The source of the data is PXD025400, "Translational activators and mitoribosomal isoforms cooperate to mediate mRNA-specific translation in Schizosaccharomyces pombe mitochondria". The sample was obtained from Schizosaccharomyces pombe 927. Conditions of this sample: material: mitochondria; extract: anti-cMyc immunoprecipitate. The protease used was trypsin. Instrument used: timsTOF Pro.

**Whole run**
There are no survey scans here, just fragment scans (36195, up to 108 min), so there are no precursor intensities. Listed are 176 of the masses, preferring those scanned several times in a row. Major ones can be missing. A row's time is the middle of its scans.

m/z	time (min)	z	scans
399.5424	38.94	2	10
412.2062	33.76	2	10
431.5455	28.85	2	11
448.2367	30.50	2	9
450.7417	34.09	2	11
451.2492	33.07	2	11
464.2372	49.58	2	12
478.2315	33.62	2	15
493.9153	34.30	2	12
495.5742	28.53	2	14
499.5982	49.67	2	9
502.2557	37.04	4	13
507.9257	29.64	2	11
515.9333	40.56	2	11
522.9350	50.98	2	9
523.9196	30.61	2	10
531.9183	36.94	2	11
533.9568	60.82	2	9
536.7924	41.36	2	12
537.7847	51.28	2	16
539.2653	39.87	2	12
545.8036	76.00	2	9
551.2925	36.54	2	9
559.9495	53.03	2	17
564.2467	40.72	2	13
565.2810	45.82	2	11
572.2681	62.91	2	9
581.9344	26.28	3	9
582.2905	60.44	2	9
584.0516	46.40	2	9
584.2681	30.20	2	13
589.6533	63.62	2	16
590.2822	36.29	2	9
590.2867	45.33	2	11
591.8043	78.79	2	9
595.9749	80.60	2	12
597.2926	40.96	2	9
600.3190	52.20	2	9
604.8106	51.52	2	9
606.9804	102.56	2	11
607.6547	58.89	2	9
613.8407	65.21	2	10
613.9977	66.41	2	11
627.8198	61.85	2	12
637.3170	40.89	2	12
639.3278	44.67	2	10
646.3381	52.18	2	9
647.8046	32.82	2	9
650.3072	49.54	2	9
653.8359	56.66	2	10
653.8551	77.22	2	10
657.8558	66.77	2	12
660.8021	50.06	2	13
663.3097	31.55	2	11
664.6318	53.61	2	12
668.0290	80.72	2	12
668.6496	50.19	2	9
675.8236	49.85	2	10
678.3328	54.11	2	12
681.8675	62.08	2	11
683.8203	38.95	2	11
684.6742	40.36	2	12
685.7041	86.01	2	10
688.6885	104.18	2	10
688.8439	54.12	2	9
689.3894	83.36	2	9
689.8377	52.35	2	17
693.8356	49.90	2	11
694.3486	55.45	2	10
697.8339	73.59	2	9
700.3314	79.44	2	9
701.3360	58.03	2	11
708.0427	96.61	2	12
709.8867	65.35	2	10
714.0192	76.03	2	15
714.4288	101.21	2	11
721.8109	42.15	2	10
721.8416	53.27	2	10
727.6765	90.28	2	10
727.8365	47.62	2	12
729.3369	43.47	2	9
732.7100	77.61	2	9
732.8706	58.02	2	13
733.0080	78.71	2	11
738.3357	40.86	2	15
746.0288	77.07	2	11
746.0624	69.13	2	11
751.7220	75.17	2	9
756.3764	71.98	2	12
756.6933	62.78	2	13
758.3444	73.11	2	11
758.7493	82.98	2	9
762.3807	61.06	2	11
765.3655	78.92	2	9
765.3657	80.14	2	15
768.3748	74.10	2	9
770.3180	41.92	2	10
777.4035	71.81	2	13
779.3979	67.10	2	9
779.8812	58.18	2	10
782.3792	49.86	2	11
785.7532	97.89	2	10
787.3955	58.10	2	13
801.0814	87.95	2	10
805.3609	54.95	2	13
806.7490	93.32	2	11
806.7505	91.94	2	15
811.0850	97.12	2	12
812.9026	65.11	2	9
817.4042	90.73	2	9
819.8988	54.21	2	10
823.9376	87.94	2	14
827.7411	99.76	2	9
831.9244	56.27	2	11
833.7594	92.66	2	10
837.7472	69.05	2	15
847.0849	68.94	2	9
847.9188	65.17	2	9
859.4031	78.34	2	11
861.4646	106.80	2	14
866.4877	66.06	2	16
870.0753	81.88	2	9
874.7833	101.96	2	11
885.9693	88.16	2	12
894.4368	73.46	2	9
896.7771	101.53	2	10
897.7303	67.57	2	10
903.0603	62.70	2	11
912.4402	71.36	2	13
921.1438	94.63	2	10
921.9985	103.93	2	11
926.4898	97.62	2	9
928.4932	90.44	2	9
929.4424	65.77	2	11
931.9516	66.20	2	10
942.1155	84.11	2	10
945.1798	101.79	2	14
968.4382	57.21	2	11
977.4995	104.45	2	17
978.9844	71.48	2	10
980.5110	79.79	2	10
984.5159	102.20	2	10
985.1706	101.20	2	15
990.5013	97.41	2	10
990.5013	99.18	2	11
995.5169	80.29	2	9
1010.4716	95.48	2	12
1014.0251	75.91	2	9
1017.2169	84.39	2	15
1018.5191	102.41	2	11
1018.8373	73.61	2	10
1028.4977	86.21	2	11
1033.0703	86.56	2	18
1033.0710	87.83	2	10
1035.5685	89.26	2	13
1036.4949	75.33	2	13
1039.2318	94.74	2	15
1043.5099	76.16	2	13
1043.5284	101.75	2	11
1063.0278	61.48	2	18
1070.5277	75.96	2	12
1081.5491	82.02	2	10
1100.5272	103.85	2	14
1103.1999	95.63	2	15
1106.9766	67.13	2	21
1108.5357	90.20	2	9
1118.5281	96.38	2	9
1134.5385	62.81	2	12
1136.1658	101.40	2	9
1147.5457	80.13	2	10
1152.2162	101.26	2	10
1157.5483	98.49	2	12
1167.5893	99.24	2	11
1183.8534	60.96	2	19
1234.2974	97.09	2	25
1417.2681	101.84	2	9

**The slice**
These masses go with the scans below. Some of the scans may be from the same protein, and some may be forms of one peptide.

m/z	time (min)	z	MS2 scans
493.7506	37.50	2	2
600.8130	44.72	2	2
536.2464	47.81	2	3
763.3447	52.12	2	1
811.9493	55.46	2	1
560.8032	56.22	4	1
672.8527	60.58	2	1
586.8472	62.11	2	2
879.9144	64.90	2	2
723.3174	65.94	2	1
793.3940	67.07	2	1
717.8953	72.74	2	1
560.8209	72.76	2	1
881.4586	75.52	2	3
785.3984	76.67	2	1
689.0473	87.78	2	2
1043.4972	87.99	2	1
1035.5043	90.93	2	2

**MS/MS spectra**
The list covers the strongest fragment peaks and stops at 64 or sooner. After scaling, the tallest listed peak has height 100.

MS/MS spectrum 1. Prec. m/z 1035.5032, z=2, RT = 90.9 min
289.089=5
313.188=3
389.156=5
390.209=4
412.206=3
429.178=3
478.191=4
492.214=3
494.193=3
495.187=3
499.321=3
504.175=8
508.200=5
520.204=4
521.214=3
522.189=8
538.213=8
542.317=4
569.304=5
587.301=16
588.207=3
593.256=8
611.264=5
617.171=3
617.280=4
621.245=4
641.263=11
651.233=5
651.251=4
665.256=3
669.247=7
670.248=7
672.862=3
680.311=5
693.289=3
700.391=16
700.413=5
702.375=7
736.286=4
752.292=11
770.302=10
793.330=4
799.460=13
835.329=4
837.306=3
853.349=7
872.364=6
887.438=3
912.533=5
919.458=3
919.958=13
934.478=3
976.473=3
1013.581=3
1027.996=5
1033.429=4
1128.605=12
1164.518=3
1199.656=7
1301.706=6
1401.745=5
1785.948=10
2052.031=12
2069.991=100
Assignment: MTSSDFTTADTLVLDIDPK
ID confidence: confident
Protein: Meiotically up-regulated gene 99 protein, mitochondrial (mug99, Q9P6M7)
Peak labels:
289.089=5 [none]
313.188=3 [none]
389.156=5 [b4-H2O]
390.209=4 [none]
412.206=3 [none]
429.178=3 [none]
478.191=4 [none]
492.214=3 [none]
494.193=3 [a5]
495.187=3 [none]
499.321=3 [none]
504.175=8 [b5-H2O]
508.200=5 [none]
520.204=4 [none]
521.214=3 [none]
522.189=8 [b5]
538.213=8 [none]
542.317=4 [none]
569.304=5 [y5-H2O]
587.301=16 [y5]
588.207=3 [none]
593.256=8 [none]
611.264=5 [none]
617.171=3 [none]
617.280=4 [none]
621.245=4 [none]
641.263=11 [a6]
651.233=5 [none]
651.251=4 [b6-H2O]
665.256=3 [none]
669.247=7 [b6]
670.248=7 [none]
672.862=3 [none]
680.311=5 [none]
693.289=3 [none]
700.391=16 [y6]
700.413=5 [none]
702.375=7 [none]
736.286=4 [none]
752.292=11 [b7-H2O]
770.302=10 [b7]
793.330=4 [none]
799.460=13 [y7]
835.329=4 [none]
837.306=3 [none]
853.349=7 [b8-H2O]
872.364=6 [none]
887.438=3 [none]
912.533=5 [y8]
919.458=3 [y17++]
919.958=13 [none]
934.478=3 [none]
976.473=3 [none]
1013.581=3 [y9]
1027.996=5 [none]
1033.429=4 [none]
1128.605=12 [y10]
1164.518=3 [none]
1199.656=7 [y11]
1301.706=6 [none]
1401.745=5 [y13]
1785.948=10 [none]
2052.031=12 [none]
2069.991=100 [parent]

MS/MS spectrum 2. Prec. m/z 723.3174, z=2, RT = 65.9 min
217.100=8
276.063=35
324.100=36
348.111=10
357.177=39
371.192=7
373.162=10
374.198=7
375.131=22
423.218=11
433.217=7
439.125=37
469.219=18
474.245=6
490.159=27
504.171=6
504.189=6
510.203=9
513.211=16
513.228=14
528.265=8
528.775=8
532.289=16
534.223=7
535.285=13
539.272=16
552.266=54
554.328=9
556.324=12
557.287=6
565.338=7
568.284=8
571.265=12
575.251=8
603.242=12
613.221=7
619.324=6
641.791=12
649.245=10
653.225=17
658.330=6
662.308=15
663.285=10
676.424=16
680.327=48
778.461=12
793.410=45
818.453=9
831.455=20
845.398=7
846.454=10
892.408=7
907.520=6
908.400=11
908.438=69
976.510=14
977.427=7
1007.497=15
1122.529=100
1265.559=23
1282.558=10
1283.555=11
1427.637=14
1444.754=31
Assignment: YC(cam)DVDLQEFEK
ID confidence: confident
Protein: Meiotically up-regulated gene 99 protein, mitochondrial (mug99, Q9P6M7)
Peak labels:
217.100=8 [none]
276.063=35 [internal-C(cam)D]
324.100=36 [b2]
348.111=10 [none]
357.177=39 [none]
371.192=7 [internal-LQE]
373.162=10 [none]
374.198=7 [none]
375.131=22 [internal-C(cam)DV]
423.218=11 [y3]
433.217=7 [none]
439.125=37 [b3]
469.219=18 [none]
474.245=6 [none]
490.159=27 [internal-C(cam)DVD]
504.171=6 [none]
504.189=6 [none]
510.203=9 [none]
513.211=16 [none]
513.228=14 [none]
528.265=8 [none]
528.775=8 [none]
532.289=16 [none]
534.223=7 [none]
535.285=13 [none]
539.272=16 [none]
552.266=54 [y4]
554.328=9 [none]
556.324=12 [none]
557.287=6 [none]
565.338=7 [none]
568.284=8 [none]
571.265=12 [none]
575.251=8 [none]
603.242=12 [none]
613.221=7 [none]
619.324=6 [none]
641.791=12 [y10++]
649.245=10 [none]
653.225=17 [b5]
658.330=6 [none]
662.308=15 [y5-H2O]
663.285=10 [none]
676.424=16 [none]
680.327=48 [y5]
778.461=12 [none]
793.410=45 [y6]
818.453=9 [none]
831.455=20 [none]
845.398=7 [none]
846.454=10 [none]
892.408=7 [none]
907.520=6 [none]
908.400=11 [none]
908.438=69 [y7]
976.510=14 [none]
977.427=7 [none]
1007.497=15 [y8]
1122.529=100 [y9]
1265.559=23 [y10-NH3]
1282.558=10 [y10]
1283.555=11 [y10 iso1]
1427.637=14 [none]
1444.754=31 [none]
Looks chimeric with: IQDLQNLSPM(ox)LR, 2+, precursor 722.38. Ions: 357.177: b3, 532.289: y4, 619.324: y5, 846.454: y7

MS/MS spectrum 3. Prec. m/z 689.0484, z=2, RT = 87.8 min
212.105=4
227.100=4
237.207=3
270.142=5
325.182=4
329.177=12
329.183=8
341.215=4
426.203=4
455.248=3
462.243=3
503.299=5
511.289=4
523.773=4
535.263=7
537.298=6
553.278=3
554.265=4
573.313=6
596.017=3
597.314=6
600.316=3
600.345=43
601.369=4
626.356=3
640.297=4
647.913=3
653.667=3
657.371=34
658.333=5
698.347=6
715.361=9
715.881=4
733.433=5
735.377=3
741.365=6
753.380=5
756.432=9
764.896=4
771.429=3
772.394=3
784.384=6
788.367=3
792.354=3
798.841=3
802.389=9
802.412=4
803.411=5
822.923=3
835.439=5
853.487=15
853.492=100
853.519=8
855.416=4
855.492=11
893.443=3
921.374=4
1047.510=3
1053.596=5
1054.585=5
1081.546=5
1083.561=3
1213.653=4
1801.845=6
Assignment: no confident match
Part of the spectrum fits: GTAVIDTGSPISIPVGPGTLGR, 3+, precursor 689.05. Ions: 329.183: b4, 600.345: y6, 657.371: y7, 715.361: b8, 756.432: y8, 802.389: b9, 853.487: y9

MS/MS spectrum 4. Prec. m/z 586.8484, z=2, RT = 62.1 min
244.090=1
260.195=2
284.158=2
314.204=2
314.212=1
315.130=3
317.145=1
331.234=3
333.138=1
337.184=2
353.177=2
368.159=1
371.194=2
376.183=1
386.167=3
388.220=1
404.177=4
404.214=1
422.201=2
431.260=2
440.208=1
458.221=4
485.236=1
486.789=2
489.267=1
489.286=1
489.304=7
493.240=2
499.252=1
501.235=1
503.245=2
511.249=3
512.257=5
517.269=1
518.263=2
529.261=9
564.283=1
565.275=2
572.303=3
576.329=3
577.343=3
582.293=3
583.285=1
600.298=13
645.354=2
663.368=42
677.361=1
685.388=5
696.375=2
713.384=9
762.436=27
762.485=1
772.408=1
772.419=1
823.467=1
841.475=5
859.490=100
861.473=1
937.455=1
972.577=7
Assignment: SIIPVSSSAALK
ID confidence: confident
Protein: Meiotically up-regulated gene 99 protein, mitochondrial (mug99, Q9P6M7)
Peak labels:
244.090=1 [none]
260.195=2 [y2]
284.158=2 [none]
314.204=2 [b3]
314.212=1 [none]
315.130=3 [none]
317.145=1 [internal-SSAA]
331.234=3 [y3]
333.138=1 [internal-SSSA]
337.184=2 [none]
353.177=2 [none]
368.159=1 [none]
371.194=2 [internal-PVSS]
376.183=1 [none]
386.167=3 [none]
388.220=1 [none]
404.177=4 [none]
404.214=1 [none]
422.201=2 [none]
431.260=2 [none]
440.208=1 [none]
458.221=4 [internal-PVSSS]
485.236=1 [none]
486.789=2 [y10++]
489.267=1 [none]
489.286=1 [none]
489.304=7 [y5]
493.240=2 [none]
499.252=1 [none]
501.235=1 [none]
503.245=2 [none]
511.249=3 [none]
512.257=5 [none]
517.269=1 [none]
518.263=2 [none]
529.261=9 [internal-PVSSSA]
564.283=1 [none]
565.275=2 [none]
572.303=3 [none]
576.329=3 [none]
577.343=3 [none]
582.293=3 [none]
583.285=1 [none]
600.298=13 [none]
645.354=2 [y7-H2O]
663.368=42 [y7]
677.361=1 [none]
685.388=5 [none]
696.375=2 [none]
713.384=9 [none]
762.436=27 [y8]
762.485=1 [none]
772.408=1 [none]
772.419=1 [none]
823.467=1 [none]
841.475=5 [y9-H2O]
859.490=100 [y9]
861.473=1 [none]
937.455=1 [none]
972.577=7 [y10]

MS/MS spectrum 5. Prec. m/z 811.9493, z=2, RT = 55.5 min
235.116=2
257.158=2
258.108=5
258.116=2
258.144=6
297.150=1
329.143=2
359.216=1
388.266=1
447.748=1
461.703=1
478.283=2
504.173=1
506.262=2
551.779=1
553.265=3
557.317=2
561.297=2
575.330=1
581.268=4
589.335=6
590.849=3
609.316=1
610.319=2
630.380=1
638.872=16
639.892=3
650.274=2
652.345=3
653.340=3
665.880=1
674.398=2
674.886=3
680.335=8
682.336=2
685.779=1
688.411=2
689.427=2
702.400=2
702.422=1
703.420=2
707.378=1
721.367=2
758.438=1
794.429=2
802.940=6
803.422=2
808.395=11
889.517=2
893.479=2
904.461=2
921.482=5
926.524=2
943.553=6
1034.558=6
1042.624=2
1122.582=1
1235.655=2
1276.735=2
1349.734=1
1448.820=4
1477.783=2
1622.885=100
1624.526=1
Assignment: SSTAPHVQIISNLQK
ID confidence: confident
Protein: Meiotically up-regulated gene 99 protein, mitochondrial (mug99, Q9P6M7)
Peak labels:
235.116=2 [none]
257.158=2 [none]
258.108=5 [b3-H2O]
258.116=2 [none]
258.144=6 [y2-NH3]
297.150=1 [none]
329.143=2 [b4-H2O]
359.216=1 [none]
388.266=1 [none]
447.748=1 [none]
461.703=1 [none]
478.283=2 [none]
504.173=1 [none]
506.262=2 [none]
551.779=1 [none]
553.265=3 [none]
557.317=2 [none]
561.297=2 [b11++]
575.330=1 [internal-PHVQI]
581.268=4 [b6]
589.335=6 [y5]
590.849=3 [none]
609.316=1 [b12-H2O++]
610.319=2 [none]
630.380=1 [none]
638.872=16 [y11++]
639.892=3 [none]
650.274=2 [none]
652.345=3 [a7]
653.340=3 [none]
665.880=1 [y12-NH3++]
674.398=2 [y12++]
674.886=3 [none]
680.335=8 [b7]
682.336=2 [none]
685.779=1 [none]
688.411=2 [internal-PHVQII]
689.427=2 [none]
702.400=2 [none]
702.422=1 [y6]
703.420=2 [none]
707.378=1 [none]
721.367=2 [none]
758.438=1 [none]
794.429=2 [none]
802.940=6 [parent-H2O++]
803.422=2 [parent-NH3++]
808.395=11 [b8]
889.517=2 [none]
893.479=2 [a9]
904.461=2 [b9-NH3]
921.482=5 [b9]
926.524=2 [y8-NH3]
943.553=6 [y8]
1034.558=6 [b10]
1042.624=2 [y9]
1122.582=1 [none]
1235.655=2 [b12]
1276.735=2 [y11]
1349.734=1 [none]
1448.820=4 [y13]
1477.783=2 [none]
1622.885=100 [parent]
1624.526=1 [none]

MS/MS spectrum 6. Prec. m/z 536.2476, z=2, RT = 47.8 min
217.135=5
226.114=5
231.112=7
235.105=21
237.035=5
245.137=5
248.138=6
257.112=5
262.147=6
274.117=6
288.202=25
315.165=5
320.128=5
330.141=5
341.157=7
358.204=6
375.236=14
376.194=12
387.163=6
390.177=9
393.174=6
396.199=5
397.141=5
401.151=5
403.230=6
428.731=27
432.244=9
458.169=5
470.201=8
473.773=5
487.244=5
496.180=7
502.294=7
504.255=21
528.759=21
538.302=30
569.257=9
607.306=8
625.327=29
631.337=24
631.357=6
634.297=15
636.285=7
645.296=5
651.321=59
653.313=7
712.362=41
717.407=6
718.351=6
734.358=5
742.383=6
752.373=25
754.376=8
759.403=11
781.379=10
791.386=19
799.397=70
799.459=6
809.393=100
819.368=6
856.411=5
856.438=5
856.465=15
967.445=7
Assignment: DFGTFQNSR
ID confidence: confident
Protein: Meiotically up-regulated gene 99 protein, mitochondrial (mug99, Q9P6M7)
Peak labels:
217.135=5 [none]
226.114=5 [none]
231.112=7 [none]
235.105=21 [a2]
237.035=5 [none]
245.137=5 [none]
248.138=6 [none]
257.112=5 [none]
262.147=6 [y2]
274.117=6 [none]
288.202=25 [none]
315.165=5 [none]
320.128=5 [b3]
330.141=5 [internal-QNS]
341.157=7 [none]
358.204=6 [none]
375.236=14 [none]
376.194=12 [y3]
387.163=6 [none]
390.177=9 [internal-FQN]
393.174=6 [none]
396.199=5 [y7-H2O++]
397.141=5 [none]
401.151=5 [none]
403.230=6 [none]
428.731=27 [none]
432.244=9 [none]
458.169=5 [none]
470.201=8 [none]
473.773=5 [none]
487.244=5 [none]
496.180=7 [none]
502.294=7 [none]
504.255=21 [y4]
528.759=21 [none]
538.302=30 [none]
569.257=9 [none]
607.306=8 [none]
625.327=29 [none]
631.337=24 [none]
631.357=6 [none]
634.297=15 [y5-NH3]
636.285=7 [none]
645.296=5 [none]
651.321=59 [y5]
653.313=7 [none]
712.362=41 [none]
717.407=6 [none]
718.351=6 [none]
734.358=5 [y6-H2O]
742.383=6 [none]
752.373=25 [y6]
754.376=8 [none]
759.403=11 [none]
781.379=10 [none]
791.386=19 [y7-H2O]
799.397=70 [none]
799.459=6 [none]
809.393=100 [y7]
819.368=6 [none]
856.411=5 [none]
856.438=5 [none]
856.465=15 [none]
967.445=7 [none]

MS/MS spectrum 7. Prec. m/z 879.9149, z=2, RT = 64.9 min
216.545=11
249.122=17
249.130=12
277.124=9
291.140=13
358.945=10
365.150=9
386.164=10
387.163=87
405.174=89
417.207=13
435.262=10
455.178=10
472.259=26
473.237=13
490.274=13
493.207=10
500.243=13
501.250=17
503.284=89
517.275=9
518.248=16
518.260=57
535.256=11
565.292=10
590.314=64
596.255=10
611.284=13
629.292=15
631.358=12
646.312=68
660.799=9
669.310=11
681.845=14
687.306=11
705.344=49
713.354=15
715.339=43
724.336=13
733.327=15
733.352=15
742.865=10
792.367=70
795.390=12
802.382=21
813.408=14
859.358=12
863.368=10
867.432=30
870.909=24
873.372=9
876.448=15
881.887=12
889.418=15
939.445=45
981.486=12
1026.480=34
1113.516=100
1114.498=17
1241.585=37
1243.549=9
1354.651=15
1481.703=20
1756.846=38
Assignment: EFQLQSSFSDSPTASK
ID confidence: confident
Protein: Meiotically up-regulated gene 99 protein, mitochondrial (mug99, Q9P6M7)
Peak labels:
216.545=11 [none]
249.122=17 [a2]
249.130=12 [none]
277.124=9 [b2]
291.140=13 [none]
358.945=10 [none]
365.150=9 [none]
386.164=10 [none]
387.163=87 [b3-H2O]
405.174=89 [b3]
417.207=13 [none]
435.262=10 [none]
455.178=10 [none]
472.259=26 [none]
473.237=13 [none]
490.274=13 [none]
493.207=10 [none]
500.243=13 [b4-H2O]
501.250=17 [none]
503.284=89 [y5]
517.275=9 [internal-FQLQ]
518.248=16 [none]
518.260=57 [b4]
535.256=11 [none]
565.292=10 [none]
590.314=64 [y6]
596.255=10 [none]
611.284=13 [none]
629.292=15 [b5-NH3]
631.358=12 [none]
646.312=68 [b5]
660.799=9 [none]
669.310=11 [y13-NH3++]
681.845=14 [none]
687.306=11 [none]
705.344=49 [y7]
713.354=15 [none]
715.339=43 [b6-H2O]
724.336=13 [none]
733.327=15 [none]
733.352=15 [b6]
742.865=10 [none]
792.367=70 [y8]
795.390=12 [none]
802.382=21 [b7-H2O]
813.408=14 [none]
859.358=12 [none]
863.368=10 [none]
867.432=30 [none]
870.909=24 [parent-H2O++]
873.372=9 [none]
876.448=15 [none]
881.887=12 [none]
889.418=15 [none]
939.445=45 [y9]
981.486=12 [none]
1026.480=34 [y10]
1113.516=100 [y11]
1114.498=17 [none]
1241.585=37 [y12]
1243.549=9 [none]
1354.651=15 [y13]
1481.703=20 [none]
1756.846=38 [none]

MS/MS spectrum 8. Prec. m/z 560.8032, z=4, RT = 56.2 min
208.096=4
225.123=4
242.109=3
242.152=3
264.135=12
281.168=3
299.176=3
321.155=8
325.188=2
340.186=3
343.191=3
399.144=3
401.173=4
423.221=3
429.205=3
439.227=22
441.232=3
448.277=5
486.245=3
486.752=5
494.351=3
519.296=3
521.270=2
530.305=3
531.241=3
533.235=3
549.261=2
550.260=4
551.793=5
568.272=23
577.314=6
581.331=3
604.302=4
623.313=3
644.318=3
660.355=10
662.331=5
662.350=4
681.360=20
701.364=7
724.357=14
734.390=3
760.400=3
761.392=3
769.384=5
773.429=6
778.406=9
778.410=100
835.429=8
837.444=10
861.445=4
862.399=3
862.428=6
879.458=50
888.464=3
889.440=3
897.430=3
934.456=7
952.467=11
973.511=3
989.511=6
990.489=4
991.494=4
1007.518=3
Assignment: no confident match
Part of the spectrum fits: LQTPLETYR, 2+, precursor 560.80. Ions: 242.152: b2, 439.227: y3, 568.272: y4, 681.360: y5, 778.410: y6, 879.458: y7, 1007.518: y8

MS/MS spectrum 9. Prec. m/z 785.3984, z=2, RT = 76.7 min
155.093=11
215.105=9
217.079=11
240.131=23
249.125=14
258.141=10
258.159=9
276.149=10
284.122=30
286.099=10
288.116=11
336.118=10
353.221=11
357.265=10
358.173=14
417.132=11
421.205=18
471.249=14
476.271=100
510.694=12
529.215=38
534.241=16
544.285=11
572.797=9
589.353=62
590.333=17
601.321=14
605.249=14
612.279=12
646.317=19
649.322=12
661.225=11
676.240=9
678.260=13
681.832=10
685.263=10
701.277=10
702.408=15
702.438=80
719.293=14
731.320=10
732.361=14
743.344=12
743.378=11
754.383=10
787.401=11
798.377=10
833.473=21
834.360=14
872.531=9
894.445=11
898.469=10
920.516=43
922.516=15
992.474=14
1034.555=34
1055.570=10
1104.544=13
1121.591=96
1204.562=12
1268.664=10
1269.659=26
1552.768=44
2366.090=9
Assignment: ATEFSNSMLISIEK
ID confidence: confident
Protein: Meiotically up-regulated gene 99 protein, mitochondrial (mug99, Q9P6M7)
Peak labels:
155.093=11 [none]
215.105=9 [none]
217.079=11 [none]
240.131=23 [none]
249.125=14 [none]
258.141=10 [y2-H2O]
258.159=9 [none]
276.149=10 [none]
284.122=30 [b3-H2O]
286.099=10 [none]
288.116=11 [none]
336.118=10 [none]
353.221=11 [none]
357.265=10 [none]
358.173=14 [none]
417.132=11 [none]
421.205=18 [none]
471.249=14 [none]
476.271=100 [y4]
510.694=12 [none]
529.215=38 [none]
534.241=16 [none]
544.285=11 [none]
572.797=9 [none]
589.353=62 [y5]
590.333=17 [none]
601.321=14 [none]
605.249=14 [none]
612.279=12 [none]
646.317=19 [none]
649.322=12 [none]
661.225=11 [none]
676.240=9 [none]
678.260=13 [none]
681.832=10 [none]
685.263=10 [none]
701.277=10 [none]
702.408=15 [none]
702.438=80 [y6]
719.293=14 [b7-H2O]
731.320=10 [none]
732.361=14 [none]
743.344=12 [none]
743.378=11 [none]
754.383=10 [none]
787.401=11 [none]
798.377=10 [none]
833.473=21 [y7]
834.360=14 [none]
872.531=9 [none]
894.445=11 [none]
898.469=10 [none]
920.516=43 [y8]
922.516=15 [none]
992.474=14 [none]
1034.555=34 [y9]
1055.570=10 [none]
1104.544=13 [y10-NH3]
1121.591=96 [y10]
1204.562=12 [none]
1268.664=10 [y11]
1269.659=26 [none]
1552.768=44 [none]
2366.090=9 [none]

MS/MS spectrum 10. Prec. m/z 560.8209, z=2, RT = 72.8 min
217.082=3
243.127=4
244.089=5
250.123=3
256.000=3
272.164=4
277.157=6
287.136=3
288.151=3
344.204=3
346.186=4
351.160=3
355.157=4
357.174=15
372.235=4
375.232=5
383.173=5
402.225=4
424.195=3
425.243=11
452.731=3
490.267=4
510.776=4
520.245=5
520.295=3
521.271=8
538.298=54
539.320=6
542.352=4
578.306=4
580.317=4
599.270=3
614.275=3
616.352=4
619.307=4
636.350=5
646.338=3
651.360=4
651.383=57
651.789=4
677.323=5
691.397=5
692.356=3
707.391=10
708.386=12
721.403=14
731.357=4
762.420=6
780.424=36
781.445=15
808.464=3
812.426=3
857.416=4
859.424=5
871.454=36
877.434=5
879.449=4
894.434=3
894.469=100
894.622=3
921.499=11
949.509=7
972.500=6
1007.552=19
Assignment: LLNELYSLR
ID confidence: confident
Protein: Meiotically up-regulated gene 99 protein, mitochondrial (mug99, Q9P6M7)
Peak labels:
217.082=3 [none]
243.127=4 [none]
244.089=5 [none]
250.123=3 [none]
256.000=3 [none]
272.164=4 [none]
277.157=6 [internal-LY]
287.136=3 [none]
288.151=3 [none]
344.204=3 [none]
346.186=4 [none]
351.160=3 [none]
355.157=4 [none]
357.174=15 [internal-LNE]
372.235=4 [none]
375.232=5 [y3]
383.173=5 [none]
402.225=4 [none]
424.195=3 [none]
425.243=11 [none]
452.731=3 [none]
490.267=4 [none]
510.776=4 [none]
520.245=5 [none]
520.295=3 [none]
521.271=8 [y4-NH3]
538.298=54 [y4]
539.320=6 [none]
542.352=4 [none]
578.306=4 [none]
580.317=4 [none]
599.270=3 [none]
614.275=3 [none]
616.352=4 [none]
619.307=4 [none]
636.350=5 [none]
646.338=3 [none]
651.360=4 [none]
651.383=57 [y5]
651.789=4 [none]
677.323=5 [none]
691.397=5 [none]
692.356=3 [none]
707.391=10 [none]
708.386=12 [none]
721.403=14 [none]
731.357=4 [none]
762.420=6 [y6-H2O]
780.424=36 [y6]
781.445=15 [none]
808.464=3 [none]
812.426=3 [none]
857.416=4 [none]
859.424=5 [none]
871.454=36 [none]
877.434=5 [y7-NH3]
879.449=4 [none]
894.434=3 [none]
894.469=100 [y7]
894.622=3 [none]
921.499=11 [none]
949.509=7 [none]
972.500=6 [none]
1007.552=19 [y8]

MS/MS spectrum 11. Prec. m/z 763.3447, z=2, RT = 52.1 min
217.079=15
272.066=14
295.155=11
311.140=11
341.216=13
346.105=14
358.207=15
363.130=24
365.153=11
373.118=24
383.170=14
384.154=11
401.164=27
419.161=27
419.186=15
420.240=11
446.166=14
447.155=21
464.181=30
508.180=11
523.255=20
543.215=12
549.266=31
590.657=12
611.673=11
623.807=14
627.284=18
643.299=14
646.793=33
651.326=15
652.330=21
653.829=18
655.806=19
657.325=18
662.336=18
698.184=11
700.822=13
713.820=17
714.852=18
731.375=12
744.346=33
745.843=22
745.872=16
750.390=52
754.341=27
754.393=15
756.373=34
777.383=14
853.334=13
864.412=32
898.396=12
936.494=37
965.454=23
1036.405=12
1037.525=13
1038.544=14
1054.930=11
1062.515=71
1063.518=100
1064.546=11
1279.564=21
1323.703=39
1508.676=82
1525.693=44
Assignment: TNM(ox)TPTSDLEIC(cam)K
ID confidence: confident
Protein: Meiotically up-regulated gene 99 protein, mitochondrial (mug99, Q9P6M7)
Peak labels:
217.079=15 [none]
272.066=14 [none]
295.155=11 [none]
311.140=11 [none]
341.216=13 [none]
346.105=14 [b3-NH3]
358.207=15 [none]
363.130=24 [b3]
365.153=11 [none]
373.118=24 [none]
383.170=14 [none]
384.154=11 [none]
401.164=27 [internal-PTSD]
419.161=27 [none]
419.186=15 [none]
420.240=11 [none]
446.166=14 [b4-H2O]
447.155=21 [b4-NH3]
464.181=30 [b4]
508.180=11 [none]
523.255=20 [y9-NH3++]
543.215=12 [b5-H2O]
549.266=31 [y4]
590.657=12 [none]
611.673=11 [none]
623.807=14 [y11-CH4SO++]
627.284=18 [none]
643.299=14 [none]
646.793=33 [y11-H2O++]
651.326=15 [none]
652.330=21 [none]
653.829=18 [none]
655.806=19 [y11++]
657.325=18 [none]
662.336=18 [none]
698.184=11 [none]
700.822=13 [none]
713.820=17 [none]
714.852=18 [none]
731.375=12 [none]
744.346=33 [none]
745.843=22 [none]
745.872=16 [none]
750.390=52 [none]
754.341=27 [parent-H2O++]
754.393=15 [none]
756.373=34 [none]
777.383=14 [y6]
853.334=13 [none]
864.412=32 [y7]
898.396=12 [none]
936.494=37 [none]
965.454=23 [y8]
1036.405=12 [none]
1037.525=13 [none]
1038.544=14 [none]
1054.930=11 [none]
1062.515=71 [y9]
1063.518=100 [none]
1064.546=11 [none]
1279.564=21 [none]
1323.703=39 [none]
1508.676=82 [none]
1525.693=44 [parent]

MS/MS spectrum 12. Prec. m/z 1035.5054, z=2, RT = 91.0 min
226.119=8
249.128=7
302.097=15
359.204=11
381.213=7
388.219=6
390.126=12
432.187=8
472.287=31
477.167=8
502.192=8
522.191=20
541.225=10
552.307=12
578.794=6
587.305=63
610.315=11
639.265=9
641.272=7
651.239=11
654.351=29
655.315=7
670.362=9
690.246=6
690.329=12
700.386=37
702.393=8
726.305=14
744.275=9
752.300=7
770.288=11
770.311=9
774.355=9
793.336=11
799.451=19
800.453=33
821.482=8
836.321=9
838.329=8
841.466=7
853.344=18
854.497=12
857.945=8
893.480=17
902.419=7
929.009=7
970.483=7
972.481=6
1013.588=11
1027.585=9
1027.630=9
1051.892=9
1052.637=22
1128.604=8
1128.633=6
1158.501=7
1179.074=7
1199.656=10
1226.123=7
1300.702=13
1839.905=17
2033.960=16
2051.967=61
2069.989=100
Same precursor as scan 1 and at about the same time. Recurring here: scan 1's b5, b7, y5, y6, y7, y9, y10 and y11.
Assignment: MTSSDFTTADTLVLDIDPK
ID confidence: fairly confident
Protein: Meiotically up-regulated gene 99 protein, mitochondrial (mug99, Q9P6M7)
Peak labels:
226.119=8 [none]
249.128=7 [none]
302.097=15 [none]
359.204=11 [none]
381.213=7 [none]
388.219=6 [none]
390.126=12 [none]
432.187=8 [none]
472.287=31 [none]
477.167=8 [none]
502.192=8 [none]
522.191=20 [b5]
541.225=10 [none]
552.307=12 [none]
578.794=6 [none]
587.305=63 [y5]
610.315=11 [none]
639.265=9 [none]
641.272=7 [none]
651.239=11 [b6-H2O]
654.351=29 [none]
655.315=7 [none]
670.362=9 [none]
690.246=6 [none]
690.329=12 [none]
700.386=37 [y6]
702.393=8 [none]
726.305=14 [none]
744.275=9 [none]
752.300=7 [b7-H2O]
770.288=11 [none]
770.311=9 [b7]
774.355=9 [none]
793.336=11 [none]
799.451=19 [y7]
800.453=33 [none]
821.482=8 [none]
836.321=9 [none]
838.329=8 [none]
841.466=7 [none]
853.344=18 [b8-H2O]
854.497=12 [none]
857.945=8 [none]
893.480=17 [none]
902.419=7 [none]
929.009=7 [none]
970.483=7 [none]
972.481=6 [none]
1013.588=11 [y9]
1027.585=9 [none]
1027.630=9 [none]
1051.892=9 [none]
1052.637=22 [none]
1128.604=8 [y10]
1128.633=6 [none]
1158.501=7 [none]
1179.074=7 [none]
1199.656=10 [y11]
1226.123=7 [none]
1300.702=13 [y12]
1839.905=17 [none]
2033.960=16 [none]
2051.967=61 [none]
2069.989=100 [parent]

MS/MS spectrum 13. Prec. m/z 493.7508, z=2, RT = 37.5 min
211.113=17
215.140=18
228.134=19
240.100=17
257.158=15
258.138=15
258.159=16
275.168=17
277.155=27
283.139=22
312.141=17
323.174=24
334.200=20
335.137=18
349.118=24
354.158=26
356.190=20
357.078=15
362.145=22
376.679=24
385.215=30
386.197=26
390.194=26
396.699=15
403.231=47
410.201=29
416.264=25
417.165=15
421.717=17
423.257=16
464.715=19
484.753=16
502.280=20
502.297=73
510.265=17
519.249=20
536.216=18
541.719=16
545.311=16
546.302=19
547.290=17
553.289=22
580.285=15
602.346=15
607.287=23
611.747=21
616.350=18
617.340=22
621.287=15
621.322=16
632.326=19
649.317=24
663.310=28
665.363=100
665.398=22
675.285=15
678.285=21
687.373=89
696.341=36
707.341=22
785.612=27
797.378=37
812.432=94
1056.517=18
Assignment: SSFYVQQK
ID confidence: confident
Protein: Meiotically up-regulated gene 99 protein, mitochondrial (mug99, Q9P6M7)
Peak labels:
211.113=17 [none]
215.140=18 [none]
228.134=19 [none]
240.100=17 [none]
257.158=15 [none]
258.138=15 [none]
258.159=16 [none]
275.168=17 [y2]
277.155=27 [none]
283.139=22 [none]
312.141=17 [none]
323.174=24 [none]
334.200=20 [none]
335.137=18 [none]
349.118=24 [none]
354.158=26 [none]
356.190=20 [none]
357.078=15 [none]
362.145=22 [none]
376.679=24 [none]
385.215=30 [none]
386.197=26 [none]
390.194=26 [none]
396.699=15 [none]
403.231=47 [y3]
410.201=29 [none]
416.264=25 [none]
417.165=15 [none]
421.717=17 [none]
423.257=16 [none]
464.715=19 [none]
484.753=16 [none]
502.280=20 [none]
502.297=73 [y4]
510.265=17 [none]
519.249=20 [none]
536.216=18 [none]
541.719=16 [none]
545.311=16 [none]
546.302=19 [none]
547.290=17 [none]
553.289=22 [none]
580.285=15 [none]
602.346=15 [none]
607.287=23 [none]
611.747=21 [none]
616.350=18 [none]
617.340=22 [none]
621.287=15 [none]
621.322=16 [none]
632.326=19 [none]
649.317=24 [none]
663.310=28 [none]
665.363=100 [y5]
665.398=22 [none]
675.285=15 [none]
678.285=21 [none]
687.373=89 [none]
696.341=36 [none]
707.341=22 [none]
785.612=27 [none]
797.378=37 [none]
812.432=94 [y6]
1056.517=18 [none]

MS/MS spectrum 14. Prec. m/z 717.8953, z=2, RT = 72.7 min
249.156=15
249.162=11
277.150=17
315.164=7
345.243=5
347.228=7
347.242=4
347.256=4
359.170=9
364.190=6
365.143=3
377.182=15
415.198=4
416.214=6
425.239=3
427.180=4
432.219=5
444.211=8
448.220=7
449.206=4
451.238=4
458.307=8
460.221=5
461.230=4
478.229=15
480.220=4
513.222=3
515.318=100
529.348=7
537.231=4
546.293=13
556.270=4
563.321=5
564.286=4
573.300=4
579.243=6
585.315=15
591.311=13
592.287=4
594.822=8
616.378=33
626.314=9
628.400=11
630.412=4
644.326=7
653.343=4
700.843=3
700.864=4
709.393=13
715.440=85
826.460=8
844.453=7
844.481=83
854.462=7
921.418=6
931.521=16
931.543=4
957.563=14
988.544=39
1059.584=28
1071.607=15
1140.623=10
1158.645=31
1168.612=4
Assignment: LYSNIESLPASLK
ID confidence: confident
Protein: Meiotically up-regulated gene 99 protein, mitochondrial (mug99, Q9P6M7)
Peak labels:
249.156=15 [none]
249.162=11 [a2]
277.150=17 [b2]
315.164=7 [internal-SNI]
345.243=5 [none]
347.228=7 [y3]
347.242=4 [none]
347.256=4 [none]
359.170=9 [none]
364.190=6 [b3]
365.143=3 [internal-YSN]
377.182=15 [none]
415.198=4 [none]
416.214=6 [none]
425.239=3 [none]
427.180=4 [none]
432.219=5 [none]
444.211=8 [internal-SNIE]
448.220=7 [none]
449.206=4 [none]
451.238=4 [none]
458.307=8 [none]
460.221=5 [b4-H2O]
461.230=4 [none]
478.229=15 [b4]
480.220=4 [none]
513.222=3 [none]
515.318=100 [y5]
529.348=7 [none]
537.231=4 [none]
546.293=13 [none]
556.270=4 [none]
563.321=5 [a5]
564.286=4 [none]
573.300=4 [b5-H2O]
579.243=6 [none]
585.315=15 [none]
591.311=13 [b5]
592.287=4 [none]
594.822=8 [none]
616.378=33 [none]
626.314=9 [none]
628.400=11 [y6]
630.412=4 [none]
644.326=7 [none]
653.343=4 [none]
700.843=3 [none]
700.864=4 [none]
709.393=13 [parent-NH3++]
715.440=85 [y7]
826.460=8 [y8-H2O]
844.453=7 [none]
844.481=83 [y8]
854.462=7 [none]
921.418=6 [none]
931.521=16 [none]
931.543=4 [none]
957.563=14 [y9]
988.544=39 [none]
1059.584=28 [none]
1071.607=15 [y10]
1140.623=10 [y11-H2O]
1158.645=31 [y11]
1168.612=4 [none]

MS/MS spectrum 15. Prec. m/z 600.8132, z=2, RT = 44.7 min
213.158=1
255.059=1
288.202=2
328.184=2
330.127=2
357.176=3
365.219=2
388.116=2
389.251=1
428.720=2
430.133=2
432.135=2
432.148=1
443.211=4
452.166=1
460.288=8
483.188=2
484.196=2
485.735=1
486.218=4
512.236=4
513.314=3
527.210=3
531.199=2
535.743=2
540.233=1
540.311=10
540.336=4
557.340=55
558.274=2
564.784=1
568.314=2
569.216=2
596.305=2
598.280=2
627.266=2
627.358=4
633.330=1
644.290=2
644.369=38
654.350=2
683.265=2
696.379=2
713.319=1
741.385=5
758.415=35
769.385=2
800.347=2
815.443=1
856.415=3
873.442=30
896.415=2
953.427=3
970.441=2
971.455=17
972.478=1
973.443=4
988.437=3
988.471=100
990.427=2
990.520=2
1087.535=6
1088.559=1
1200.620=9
Assignment: LVDDNSPATIR
ID confidence: confident
Protein: Meiotically up-regulated gene 99 protein, mitochondrial (mug99, Q9P6M7)
Peak labels:
213.158=1 [b2]
255.059=1 [none]
288.202=2 [y2]
328.184=2 [b3]
330.127=2 [internal-VDD]
357.176=3 [internal-SPAT]
365.219=2 [none]
388.116=2 [none]
389.251=1 [y3]
428.720=2 [none]
430.133=2 [none]
432.135=2 [internal-DDNS]
432.148=1 [none]
443.211=4 [b4]
452.166=1 [none]
460.288=8 [y4]
483.188=2 [none]
484.196=2 [none]
485.735=1 [y9-H2O++]
486.218=4 [y9-NH3++]
512.236=4 [none]
513.314=3 [none]
527.210=3 [none]
531.199=2 [none]
535.743=2 [none]
540.233=1 [b5-NH3]
540.311=10 [y5-NH3]
540.336=4 [none]
557.340=55 [y5]
558.274=2 [none]
564.784=1 [none]
568.314=2 [none]
569.216=2 [none]
596.305=2 [none]
598.280=2 [none]
627.266=2 [b6-NH3]
627.358=4 [none]
633.330=1 [none]
644.290=2 [b6]
644.369=38 [y6]
654.350=2 [none]
683.265=2 [none]
696.379=2 [none]
713.319=1 [none]
741.385=5 [y7-NH3]
758.415=35 [y7]
769.385=2 [none]
800.347=2 [none]
815.443=1 [none]
856.415=3 [y8-NH3]
873.442=30 [y8]
896.415=2 [none]
953.427=3 [none]
970.441=2 [y9-H2O]
971.455=17 [y9-NH3]
972.478=1 [none]
973.443=4 [none]
988.437=3 [none]
988.471=100 [y9]
990.427=2 [none]
990.520=2 [none]
1087.535=6 [y10]
1088.559=1 [none]
1200.620=9 [parent]

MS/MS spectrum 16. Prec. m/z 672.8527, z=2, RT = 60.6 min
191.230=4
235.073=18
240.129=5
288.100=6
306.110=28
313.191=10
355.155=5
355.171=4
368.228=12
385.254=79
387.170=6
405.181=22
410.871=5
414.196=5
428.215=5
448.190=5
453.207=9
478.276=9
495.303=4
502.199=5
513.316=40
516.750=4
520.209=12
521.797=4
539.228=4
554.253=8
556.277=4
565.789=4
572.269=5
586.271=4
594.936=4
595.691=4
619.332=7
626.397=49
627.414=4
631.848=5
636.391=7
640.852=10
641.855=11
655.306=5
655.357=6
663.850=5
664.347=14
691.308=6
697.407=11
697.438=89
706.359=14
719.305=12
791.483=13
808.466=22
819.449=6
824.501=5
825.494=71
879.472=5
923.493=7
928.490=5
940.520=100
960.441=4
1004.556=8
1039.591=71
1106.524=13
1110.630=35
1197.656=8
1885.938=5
Assignment: M(ox)SAVDQALQPLR
ID confidence: confident
Protein: Meiotically up-regulated gene 99 protein, mitochondrial (mug99, Q9P6M7)
Peak labels:
191.230=4 [none]
235.073=18 [b2]
240.129=5 [none]
288.100=6 [b3-H2O]
306.110=28 [b3]
313.191=10 [none]
355.155=5 [none]
355.171=4 [none]
368.228=12 [y3-NH3]
385.254=79 [y3]
387.170=6 [b4-H2O]
405.181=22 [b4]
410.871=5 [none]
414.196=5 [internal-AVDQ]
428.215=5 [internal-DQAL]
448.190=5 [none]
453.207=9 [none]
478.276=9 [none]
495.303=4 [y4-H2O]
502.199=5 [b5-H2O]
513.316=40 [y4]
516.750=4 [none]
520.209=12 [b5]
521.797=4 [none]
539.228=4 [none]
554.253=8 [none]
556.277=4 [none]
565.789=4 [none]
572.269=5 [none]
586.271=4 [none]
594.936=4 [none]
595.691=4 [none]
619.332=7 [none]
626.397=49 [y5]
627.414=4 [none]
631.848=5 [none]
636.391=7 [none]
640.852=10 [parent-CH4SO++]
641.855=11 [none]
655.306=5 [b7-CH4SO]
655.357=6 [none]
663.850=5 [parent-H2O++]
664.347=14 [parent-NH3++]
691.308=6 [a7]
697.407=11 [none]
697.438=89 [y6]
706.359=14 [none]
719.305=12 [b7]
791.483=13 [none]
808.466=22 [y7-NH3]
819.449=6 [none]
824.501=5 [none]
825.494=71 [y7]
879.472=5 [none]
923.493=7 [y8-NH3]
928.490=5 [none]
940.520=100 [y8]
960.441=4 [b9]
1004.556=8 [none]
1039.591=71 [y9]
1106.524=13 [none]
1110.630=35 [y10]
1197.656=8 [y11]
1885.938=5 [none]

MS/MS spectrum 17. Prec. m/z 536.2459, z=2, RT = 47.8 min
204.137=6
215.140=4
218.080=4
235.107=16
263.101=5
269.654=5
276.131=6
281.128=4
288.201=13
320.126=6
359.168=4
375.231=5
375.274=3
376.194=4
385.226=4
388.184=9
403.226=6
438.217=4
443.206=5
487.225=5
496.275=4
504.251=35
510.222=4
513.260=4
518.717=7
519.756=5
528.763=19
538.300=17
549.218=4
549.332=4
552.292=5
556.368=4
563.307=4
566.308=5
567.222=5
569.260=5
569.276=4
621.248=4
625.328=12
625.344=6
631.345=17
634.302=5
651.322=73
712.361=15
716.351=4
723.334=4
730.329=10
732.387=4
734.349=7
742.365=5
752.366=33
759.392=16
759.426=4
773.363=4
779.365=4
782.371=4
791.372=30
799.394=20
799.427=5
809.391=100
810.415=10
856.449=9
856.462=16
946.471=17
Same precursor as scan 6 and at about the same time. Shared peaks include scan 6's b3, y3, y4, y5, y6 and y7.
Assignment: DFGTFQNSR
ID confidence: confident
Protein: Meiotically up-regulated gene 99 protein, mitochondrial (mug99, Q9P6M7)
Peak labels:
204.137=6 [none]
215.140=4 [none]
218.080=4 [none]
235.107=16 [a2]
263.101=5 [b2]
269.654=5 [none]
276.131=6 [none]
281.128=4 [none]
288.201=13 [none]
320.126=6 [b3]
359.168=4 [y3-NH3]
375.231=5 [none]
375.274=3 [none]
376.194=4 [y3]
385.226=4 [none]
388.184=9 [none]
403.226=6 [none]
438.217=4 [none]
443.206=5 [none]
487.225=5 [y4-NH3]
496.275=4 [none]
504.251=35 [y4]
510.222=4 [none]
513.260=4 [none]
518.717=7 [none]
519.756=5 [none]
528.763=19 [none]
538.300=17 [none]
549.218=4 [none]
549.332=4 [none]
552.292=5 [none]
556.368=4 [none]
563.307=4 [none]
566.308=5 [none]
567.222=5 [none]
569.260=5 [none]
569.276=4 [none]
621.248=4 [none]
625.328=12 [none]
625.344=6 [none]
631.345=17 [none]
634.302=5 [y5-NH3]
651.322=73 [y5]
712.361=15 [none]
716.351=4 [none]
723.334=4 [none]
730.329=10 [none]
732.387=4 [none]
734.349=7 [y6-H2O]
742.365=5 [none]
752.366=33 [y6]
759.392=16 [none]
759.426=4 [none]
773.363=4 [none]
779.365=4 [none]
782.371=4 [none]
791.372=30 [y7-H2O]
799.394=20 [none]
799.427=5 [none]
809.391=100 [y7]
810.415=10 [none]
856.449=9 [none]
856.462=16 [none]
946.471=17 [none]

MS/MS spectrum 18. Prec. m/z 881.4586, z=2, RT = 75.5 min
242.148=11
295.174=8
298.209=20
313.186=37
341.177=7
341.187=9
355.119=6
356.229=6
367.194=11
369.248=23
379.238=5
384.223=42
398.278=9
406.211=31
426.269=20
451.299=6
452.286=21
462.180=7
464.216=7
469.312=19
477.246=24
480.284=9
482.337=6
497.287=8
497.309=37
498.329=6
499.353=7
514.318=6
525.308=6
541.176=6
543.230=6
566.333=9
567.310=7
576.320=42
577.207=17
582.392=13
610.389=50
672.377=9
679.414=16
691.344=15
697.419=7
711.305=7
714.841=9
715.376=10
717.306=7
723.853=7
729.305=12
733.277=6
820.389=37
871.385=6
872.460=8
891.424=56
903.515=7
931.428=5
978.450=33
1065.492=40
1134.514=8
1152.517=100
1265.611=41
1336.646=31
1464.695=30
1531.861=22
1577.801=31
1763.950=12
Assignment: IALQALSSSAEDVAC(cam)VK
ID confidence: confident
Protein: Meiotically up-regulated gene 99 protein, mitochondrial (mug99, Q9P6M7)
Peak labels:
242.148=11 [internal-LQ]
295.174=8 [none]
298.209=20 [b3]
313.186=37 [internal-ALQ]
341.177=7 [none]
341.187=9 [none]
355.119=6 [none]
356.229=6 [none]
367.194=11 [none]
369.248=23 [none]
379.238=5 [none]
384.223=42 [internal-ALQA]
398.278=9 [a4]
406.211=31 [y3]
426.269=20 [b4]
451.299=6 [none]
452.286=21 [none]
462.180=7 [none]
464.216=7 [none]
469.312=19 [a5]
477.246=24 [y4]
480.284=9 [b5-NH3]
482.337=6 [none]
497.287=8 [none]
497.309=37 [b5]
498.329=6 [none]
499.353=7 [none]
514.318=6 [none]
525.308=6 [none]
541.176=6 [none]
543.230=6 [none]
566.333=9 [none]
567.310=7 [none]
576.320=42 [y5]
577.207=17 [none]
582.392=13 [none]
610.389=50 [b6]
672.377=9 [none]
679.414=16 [b7-H2O]
691.344=15 [y6]
697.419=7 [b7]
711.305=7 [none]
714.841=9 [none]
715.376=10 [none]
717.306=7 [none]
723.853=7 [y14-H2O++]
729.305=12 [none]
733.277=6 [none]
820.389=37 [y7]
871.385=6 [none]
872.460=8 [parent-H2O++]
891.424=56 [y8]
903.515=7 [none]
931.428=5 [none]
978.450=33 [y9]
1065.492=40 [y10]
1134.514=8 [y11-H2O]
1152.517=100 [y11]
1265.611=41 [y12]
1336.646=31 [y13]
1464.695=30 [y14]
1531.861=22 [none]
1577.801=31 [y15]
1763.950=12 [none]

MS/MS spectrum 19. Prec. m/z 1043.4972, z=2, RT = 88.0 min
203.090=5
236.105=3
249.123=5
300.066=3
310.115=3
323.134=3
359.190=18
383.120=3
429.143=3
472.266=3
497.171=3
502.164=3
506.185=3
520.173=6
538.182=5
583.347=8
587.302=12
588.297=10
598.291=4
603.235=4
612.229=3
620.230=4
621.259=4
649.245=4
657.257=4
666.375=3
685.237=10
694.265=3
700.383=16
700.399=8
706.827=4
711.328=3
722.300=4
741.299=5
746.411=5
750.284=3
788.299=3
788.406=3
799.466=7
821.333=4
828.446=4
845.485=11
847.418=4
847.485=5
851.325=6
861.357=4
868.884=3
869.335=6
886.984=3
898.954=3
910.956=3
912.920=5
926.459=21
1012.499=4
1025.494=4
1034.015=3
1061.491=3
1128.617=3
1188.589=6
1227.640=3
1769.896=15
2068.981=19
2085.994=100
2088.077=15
Relative to scan 12, this peptide measures about 15.98 Da heavier. Recurring here: that scan's y5, y6, y7 and y10. Shifted by that mass: that scan's b5 to 538.182.
Assignment: M(ox)TSSDFTTADTLVLDIDPK
ID confidence: fairly confident
Protein: Meiotically up-regulated gene 99 protein, mitochondrial (mug99, Q9P6M7)
Peak labels:
203.090=5 [none]
236.105=3 [none]
249.123=5 [none]
300.066=3 [none]
310.115=3 [none]
323.134=3 [none]
359.190=18 [y3]
383.120=3 [none]
429.143=3 [none]
472.266=3 [none]
497.171=3 [none]
502.164=3 [none]
506.185=3 [none]
520.173=6 [b5-H2O]
538.182=5 [b5]
583.347=8 [none]
587.302=12 [y5]
588.297=10 [none]
598.291=4 [none]
603.235=4 [none]
612.229=3 [none]
620.230=4 [none]
621.259=4 [none]
649.245=4 [none]
657.257=4 [a6]
666.375=3 [none]
685.237=10 [b6]
694.265=3 [none]
700.383=16 [y6]
700.399=8 [none]
706.827=4 [none]
711.328=3 [none]
722.300=4 [b7-CH4SO]
741.299=5 [none]
746.411=5 [none]
750.284=3 [none]
788.299=3 [none]
788.406=3 [none]
799.466=7 [y7]
821.333=4 [none]
828.446=4 [none]
845.485=11 [none]
847.418=4 [none]
847.485=5 [none]
851.325=6 [none]
861.357=4 [none]
868.884=3 [none]
869.335=6 [b8-H2O]
886.984=3 [none]
898.954=3 [none]
910.956=3 [y17-NH3++]
912.920=5 [none]
926.459=21 [none]
1012.499=4 [none]
1025.494=4 [none]
1034.015=3 [none]
1061.491=3 [none]
1128.617=3 [y10]
1188.589=6 [none]
1227.640=3 [none]
1769.896=15 [none]
2068.981=19 [none]
2085.994=100 [parent]
2088.077=15 [none]

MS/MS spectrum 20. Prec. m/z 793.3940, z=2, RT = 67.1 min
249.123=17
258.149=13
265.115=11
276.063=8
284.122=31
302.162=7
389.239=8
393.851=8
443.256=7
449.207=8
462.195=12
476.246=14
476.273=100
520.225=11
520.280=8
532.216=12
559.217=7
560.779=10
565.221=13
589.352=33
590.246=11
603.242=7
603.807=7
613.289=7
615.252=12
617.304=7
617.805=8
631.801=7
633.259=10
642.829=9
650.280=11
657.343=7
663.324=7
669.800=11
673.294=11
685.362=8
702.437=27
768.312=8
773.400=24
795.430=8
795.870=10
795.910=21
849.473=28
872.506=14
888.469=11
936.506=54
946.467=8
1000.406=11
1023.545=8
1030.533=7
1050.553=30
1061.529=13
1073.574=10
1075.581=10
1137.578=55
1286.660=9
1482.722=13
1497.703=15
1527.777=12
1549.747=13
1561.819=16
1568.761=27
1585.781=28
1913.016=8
Against scan 9, this peptide measures about 15.99 Da heavier. Shared peaks include scan 9's y4, y5 and y6. Moved by the same mass: that scan's y7 to 849.473, y8 to 936.506, y9 to 1050.553, y10 to 1137.578.
Assignment: ATEFSNSM(ox)LISIEK
ID confidence: confident
Protein: Meiotically up-regulated gene 99 protein, mitochondrial (mug99, Q9P6M7)
Peak labels:
249.123=17 [none]
258.149=13 [y2-H2O]
265.115=11 [none]
276.063=8 [none]
284.122=31 [b3-H2O]
302.162=7 [none]
389.239=8 [y3]
393.851=8 [none]
443.256=7 [none]
449.207=8 [b4]
462.195=12 [none]
476.246=14 [none]
476.273=100 [y4]
520.225=11 [none]
520.280=8 [none]
532.216=12 [none]
559.217=7 [none]
560.779=10 [y10-NH3++]
565.221=13 [none]
589.352=33 [y5]
590.246=11 [none]
603.242=7 [none]
603.807=7 [none]
613.289=7 [none]
615.252=12 [none]
617.304=7 [none]
617.805=8 [none]
631.801=7 [none]
633.259=10 [b6-NH3]
642.829=9 [y11++]
650.280=11 [b6]
657.343=7 [none]
663.324=7 [none]
669.800=11 [none]
673.294=11 [none]
685.362=8 [none]
702.437=27 [y6]
768.312=8 [none]
773.400=24 [none]
795.430=8 [none]
795.870=10 [none]
795.910=21 [none]
849.473=28 [y7]
872.506=14 [y8-CH4SO]
888.469=11 [none]
936.506=54 [y8]
946.467=8 [none]
1000.406=11 [none]
1023.545=8 [none]
1030.533=7 [none]
1050.553=30 [y9]
1061.529=13 [none]
1073.574=10 [none]
1075.581=10 [none]
1137.578=55 [y10]
1286.660=9 [none]
1482.722=13 [none]
1497.703=15 [y13-NH3]
1527.777=12 [none]
1549.747=13 [none]
1561.819=16 [none]
1568.761=27 [none]
1585.781=28 [parent]
1913.016=8 [none]

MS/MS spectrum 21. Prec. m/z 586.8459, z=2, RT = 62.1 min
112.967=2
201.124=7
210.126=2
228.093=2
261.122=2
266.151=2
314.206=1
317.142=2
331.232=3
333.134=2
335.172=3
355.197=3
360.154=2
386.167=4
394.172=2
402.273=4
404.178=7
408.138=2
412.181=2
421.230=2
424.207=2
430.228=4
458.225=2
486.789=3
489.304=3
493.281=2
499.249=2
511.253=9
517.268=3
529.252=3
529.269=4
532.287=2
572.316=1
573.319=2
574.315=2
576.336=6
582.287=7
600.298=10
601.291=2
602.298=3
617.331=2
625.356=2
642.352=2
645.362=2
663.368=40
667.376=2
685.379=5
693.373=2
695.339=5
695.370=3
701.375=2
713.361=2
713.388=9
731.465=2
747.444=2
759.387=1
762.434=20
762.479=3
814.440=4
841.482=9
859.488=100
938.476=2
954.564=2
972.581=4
The same precursor as scan 4 and at about the same time. Shared peaks include that scan's b3, y3, y5, y7, y8, y9, y10 and y10++.
Assignment: SIIPVSSSAALK
ID confidence: confident
Protein: Meiotically up-regulated gene 99 protein, mitochondrial (mug99, Q9P6M7)
Peak labels:
112.967=2 [none]
201.124=7 [b2]
210.126=2 [none]
228.093=2 [none]
261.122=2 [none]
266.151=2 [none]
314.206=1 [b3]
317.142=2 [none]
331.232=3 [y3]
333.134=2 [none]
335.172=3 [none]
355.197=3 [none]
360.154=2 [none]
386.167=4 [none]
394.172=2 [none]
402.273=4 [y4]
404.178=7 [none]
408.138=2 [none]
412.181=2 [none]
421.230=2 [none]
424.207=2 [none]
430.228=4 [none]
458.225=2 [internal-PVSSS]
486.789=3 [y10++]
489.304=3 [y5]
493.281=2 [none]
499.249=2 [none]
511.253=9 [none]
517.268=3 [none]
529.252=3 [none]
529.269=4 [none]
532.287=2 [none]
572.316=1 [none]
573.319=2 [none]
574.315=2 [none]
576.336=6 [y6]
582.287=7 [none]
600.298=10 [none]
601.291=2 [none]
602.298=3 [none]
617.331=2 [none]
625.356=2 [none]
642.352=2 [none]
645.362=2 [y7-H2O]
663.368=40 [y7]
667.376=2 [none]
685.379=5 [none]
693.373=2 [none]
695.339=5 [none]
695.370=3 [none]
701.375=2 [none]
713.361=2 [none]
713.388=9 [none]
731.465=2 [none]
747.444=2 [none]
759.387=1 [none]
762.434=20 [y8]
762.479=3 [none]
814.440=4 [none]
841.482=9 [y9-H2O]
859.488=100 [y9]
938.476=2 [none]
954.564=2 [y10-H2O]
972.581=4 [y10]

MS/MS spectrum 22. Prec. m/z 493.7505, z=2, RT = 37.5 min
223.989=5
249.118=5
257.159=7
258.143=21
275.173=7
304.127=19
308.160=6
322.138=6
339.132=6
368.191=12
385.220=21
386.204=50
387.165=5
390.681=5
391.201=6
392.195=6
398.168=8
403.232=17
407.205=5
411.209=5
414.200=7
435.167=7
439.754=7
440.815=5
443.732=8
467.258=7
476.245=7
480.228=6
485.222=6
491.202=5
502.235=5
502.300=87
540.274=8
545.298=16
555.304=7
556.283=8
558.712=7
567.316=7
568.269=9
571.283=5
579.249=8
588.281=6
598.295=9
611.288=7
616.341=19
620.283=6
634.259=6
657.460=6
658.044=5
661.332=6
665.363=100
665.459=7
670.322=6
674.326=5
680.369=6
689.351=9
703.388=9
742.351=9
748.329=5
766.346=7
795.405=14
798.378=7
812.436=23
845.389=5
The same precursor as scan 13 and at about the same time. Recurring here: that scan's y2, y3, y4, y5 and y6.
Assignment: SSFYVQQK
ID confidence: confident
Protein: Meiotically up-regulated gene 99 protein, mitochondrial (mug99, Q9P6M7)
Peak labels:
223.989=5 [none]
249.118=5 [none]
257.159=7 [none]
258.143=21 [y2-NH3]
275.173=7 [y2]
304.127=19 [b3-H2O]
308.160=6 [none]
322.138=6 [b3]
339.132=6 [none]
368.191=12 [none]
385.220=21 [y3-H2O]
386.204=50 [y3-NH3]
387.165=5 [none]
390.681=5 [none]
391.201=6 [internal-YVQ]
392.195=6 [none]
398.168=8 [none]
403.232=17 [y3]
407.205=5 [none]
411.209=5 [none]
414.200=7 [none]
435.167=7 [none]
439.754=7 [none]
440.815=5 [none]
443.732=8 [none]
467.258=7 [none]
476.245=7 [none]
480.228=6 [none]
485.222=6 [none]
491.202=5 [none]
502.235=5 [none]
502.300=87 [y4]
540.274=8 [none]
545.298=16 [none]
555.304=7 [none]
556.283=8 [none]
558.712=7 [none]
567.316=7 [none]
568.269=9 [none]
571.283=5 [none]
579.249=8 [none]
588.281=6 [none]
598.295=9 [none]
611.288=7 [none]
616.341=19 [none]
620.283=6 [none]
634.259=6 [none]
657.460=6 [none]
658.044=5 [none]
661.332=6 [none]
665.363=100 [y5]
665.459=7 [none]
670.322=6 [none]
674.326=5 [none]
680.369=6 [none]
689.351=9 [none]
703.388=9 [none]
742.351=9 [none]
748.329=5 [none]
766.346=7 [none]
795.405=14 [y6-NH3]
798.378=7 [none]
812.436=23 [y6]
845.389=5 [none]

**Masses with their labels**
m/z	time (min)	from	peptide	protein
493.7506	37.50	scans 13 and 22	SSFYVQQK	mug99
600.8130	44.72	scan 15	LVDDNSPATIR	mug99
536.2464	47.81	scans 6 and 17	DFGTFQNSR	mug99
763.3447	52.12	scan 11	TNM(ox)TPTSDLEIC(cam)K	mug99
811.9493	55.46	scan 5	SSTAPHVQIISNLQK	mug99
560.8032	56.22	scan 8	unassigned	-
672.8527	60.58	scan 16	M(ox)SAVDQALQPLR	mug99
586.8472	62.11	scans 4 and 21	SIIPVSSSAALK	mug99
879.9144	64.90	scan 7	EFQLQSSFSDSPTASK	mug99
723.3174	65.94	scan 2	YC(cam)DVDLQEFEK	mug99
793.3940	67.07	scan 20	ATEFSNSM(ox)LISIEK	mug99
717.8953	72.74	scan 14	LYSNIESLPASLK	mug99
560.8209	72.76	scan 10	LLNELYSLR	mug99
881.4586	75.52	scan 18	IALQALSSSAEDVAC(cam)VK	mug99
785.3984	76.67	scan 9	ATEFSNSMLISIEK	mug99
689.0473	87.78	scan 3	unassigned	-
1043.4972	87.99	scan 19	M(ox)TSSDFTTADTLVLDIDPK	mug99
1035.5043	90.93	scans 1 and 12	MTSSDFTTADTLVLDIDPK	mug99

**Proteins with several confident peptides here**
- Scans 1, 2, 4, 5, 6, 7, 9, 10, 11, 12, 13, 14, 15, 16, 17, 18, 19, 20, 21 and 22: 14 peptides of Meiotically up-regulated gene 99 protein, mitochondrial (mug99, Q9P6M7). These scans cover residues 19-33, 35-43, 45-55, 72-88, 182-200, 210-221, 250-262, 284-297, 301-311, 325-337, 375-395, 475-482 and 507-522 of its 526 residues.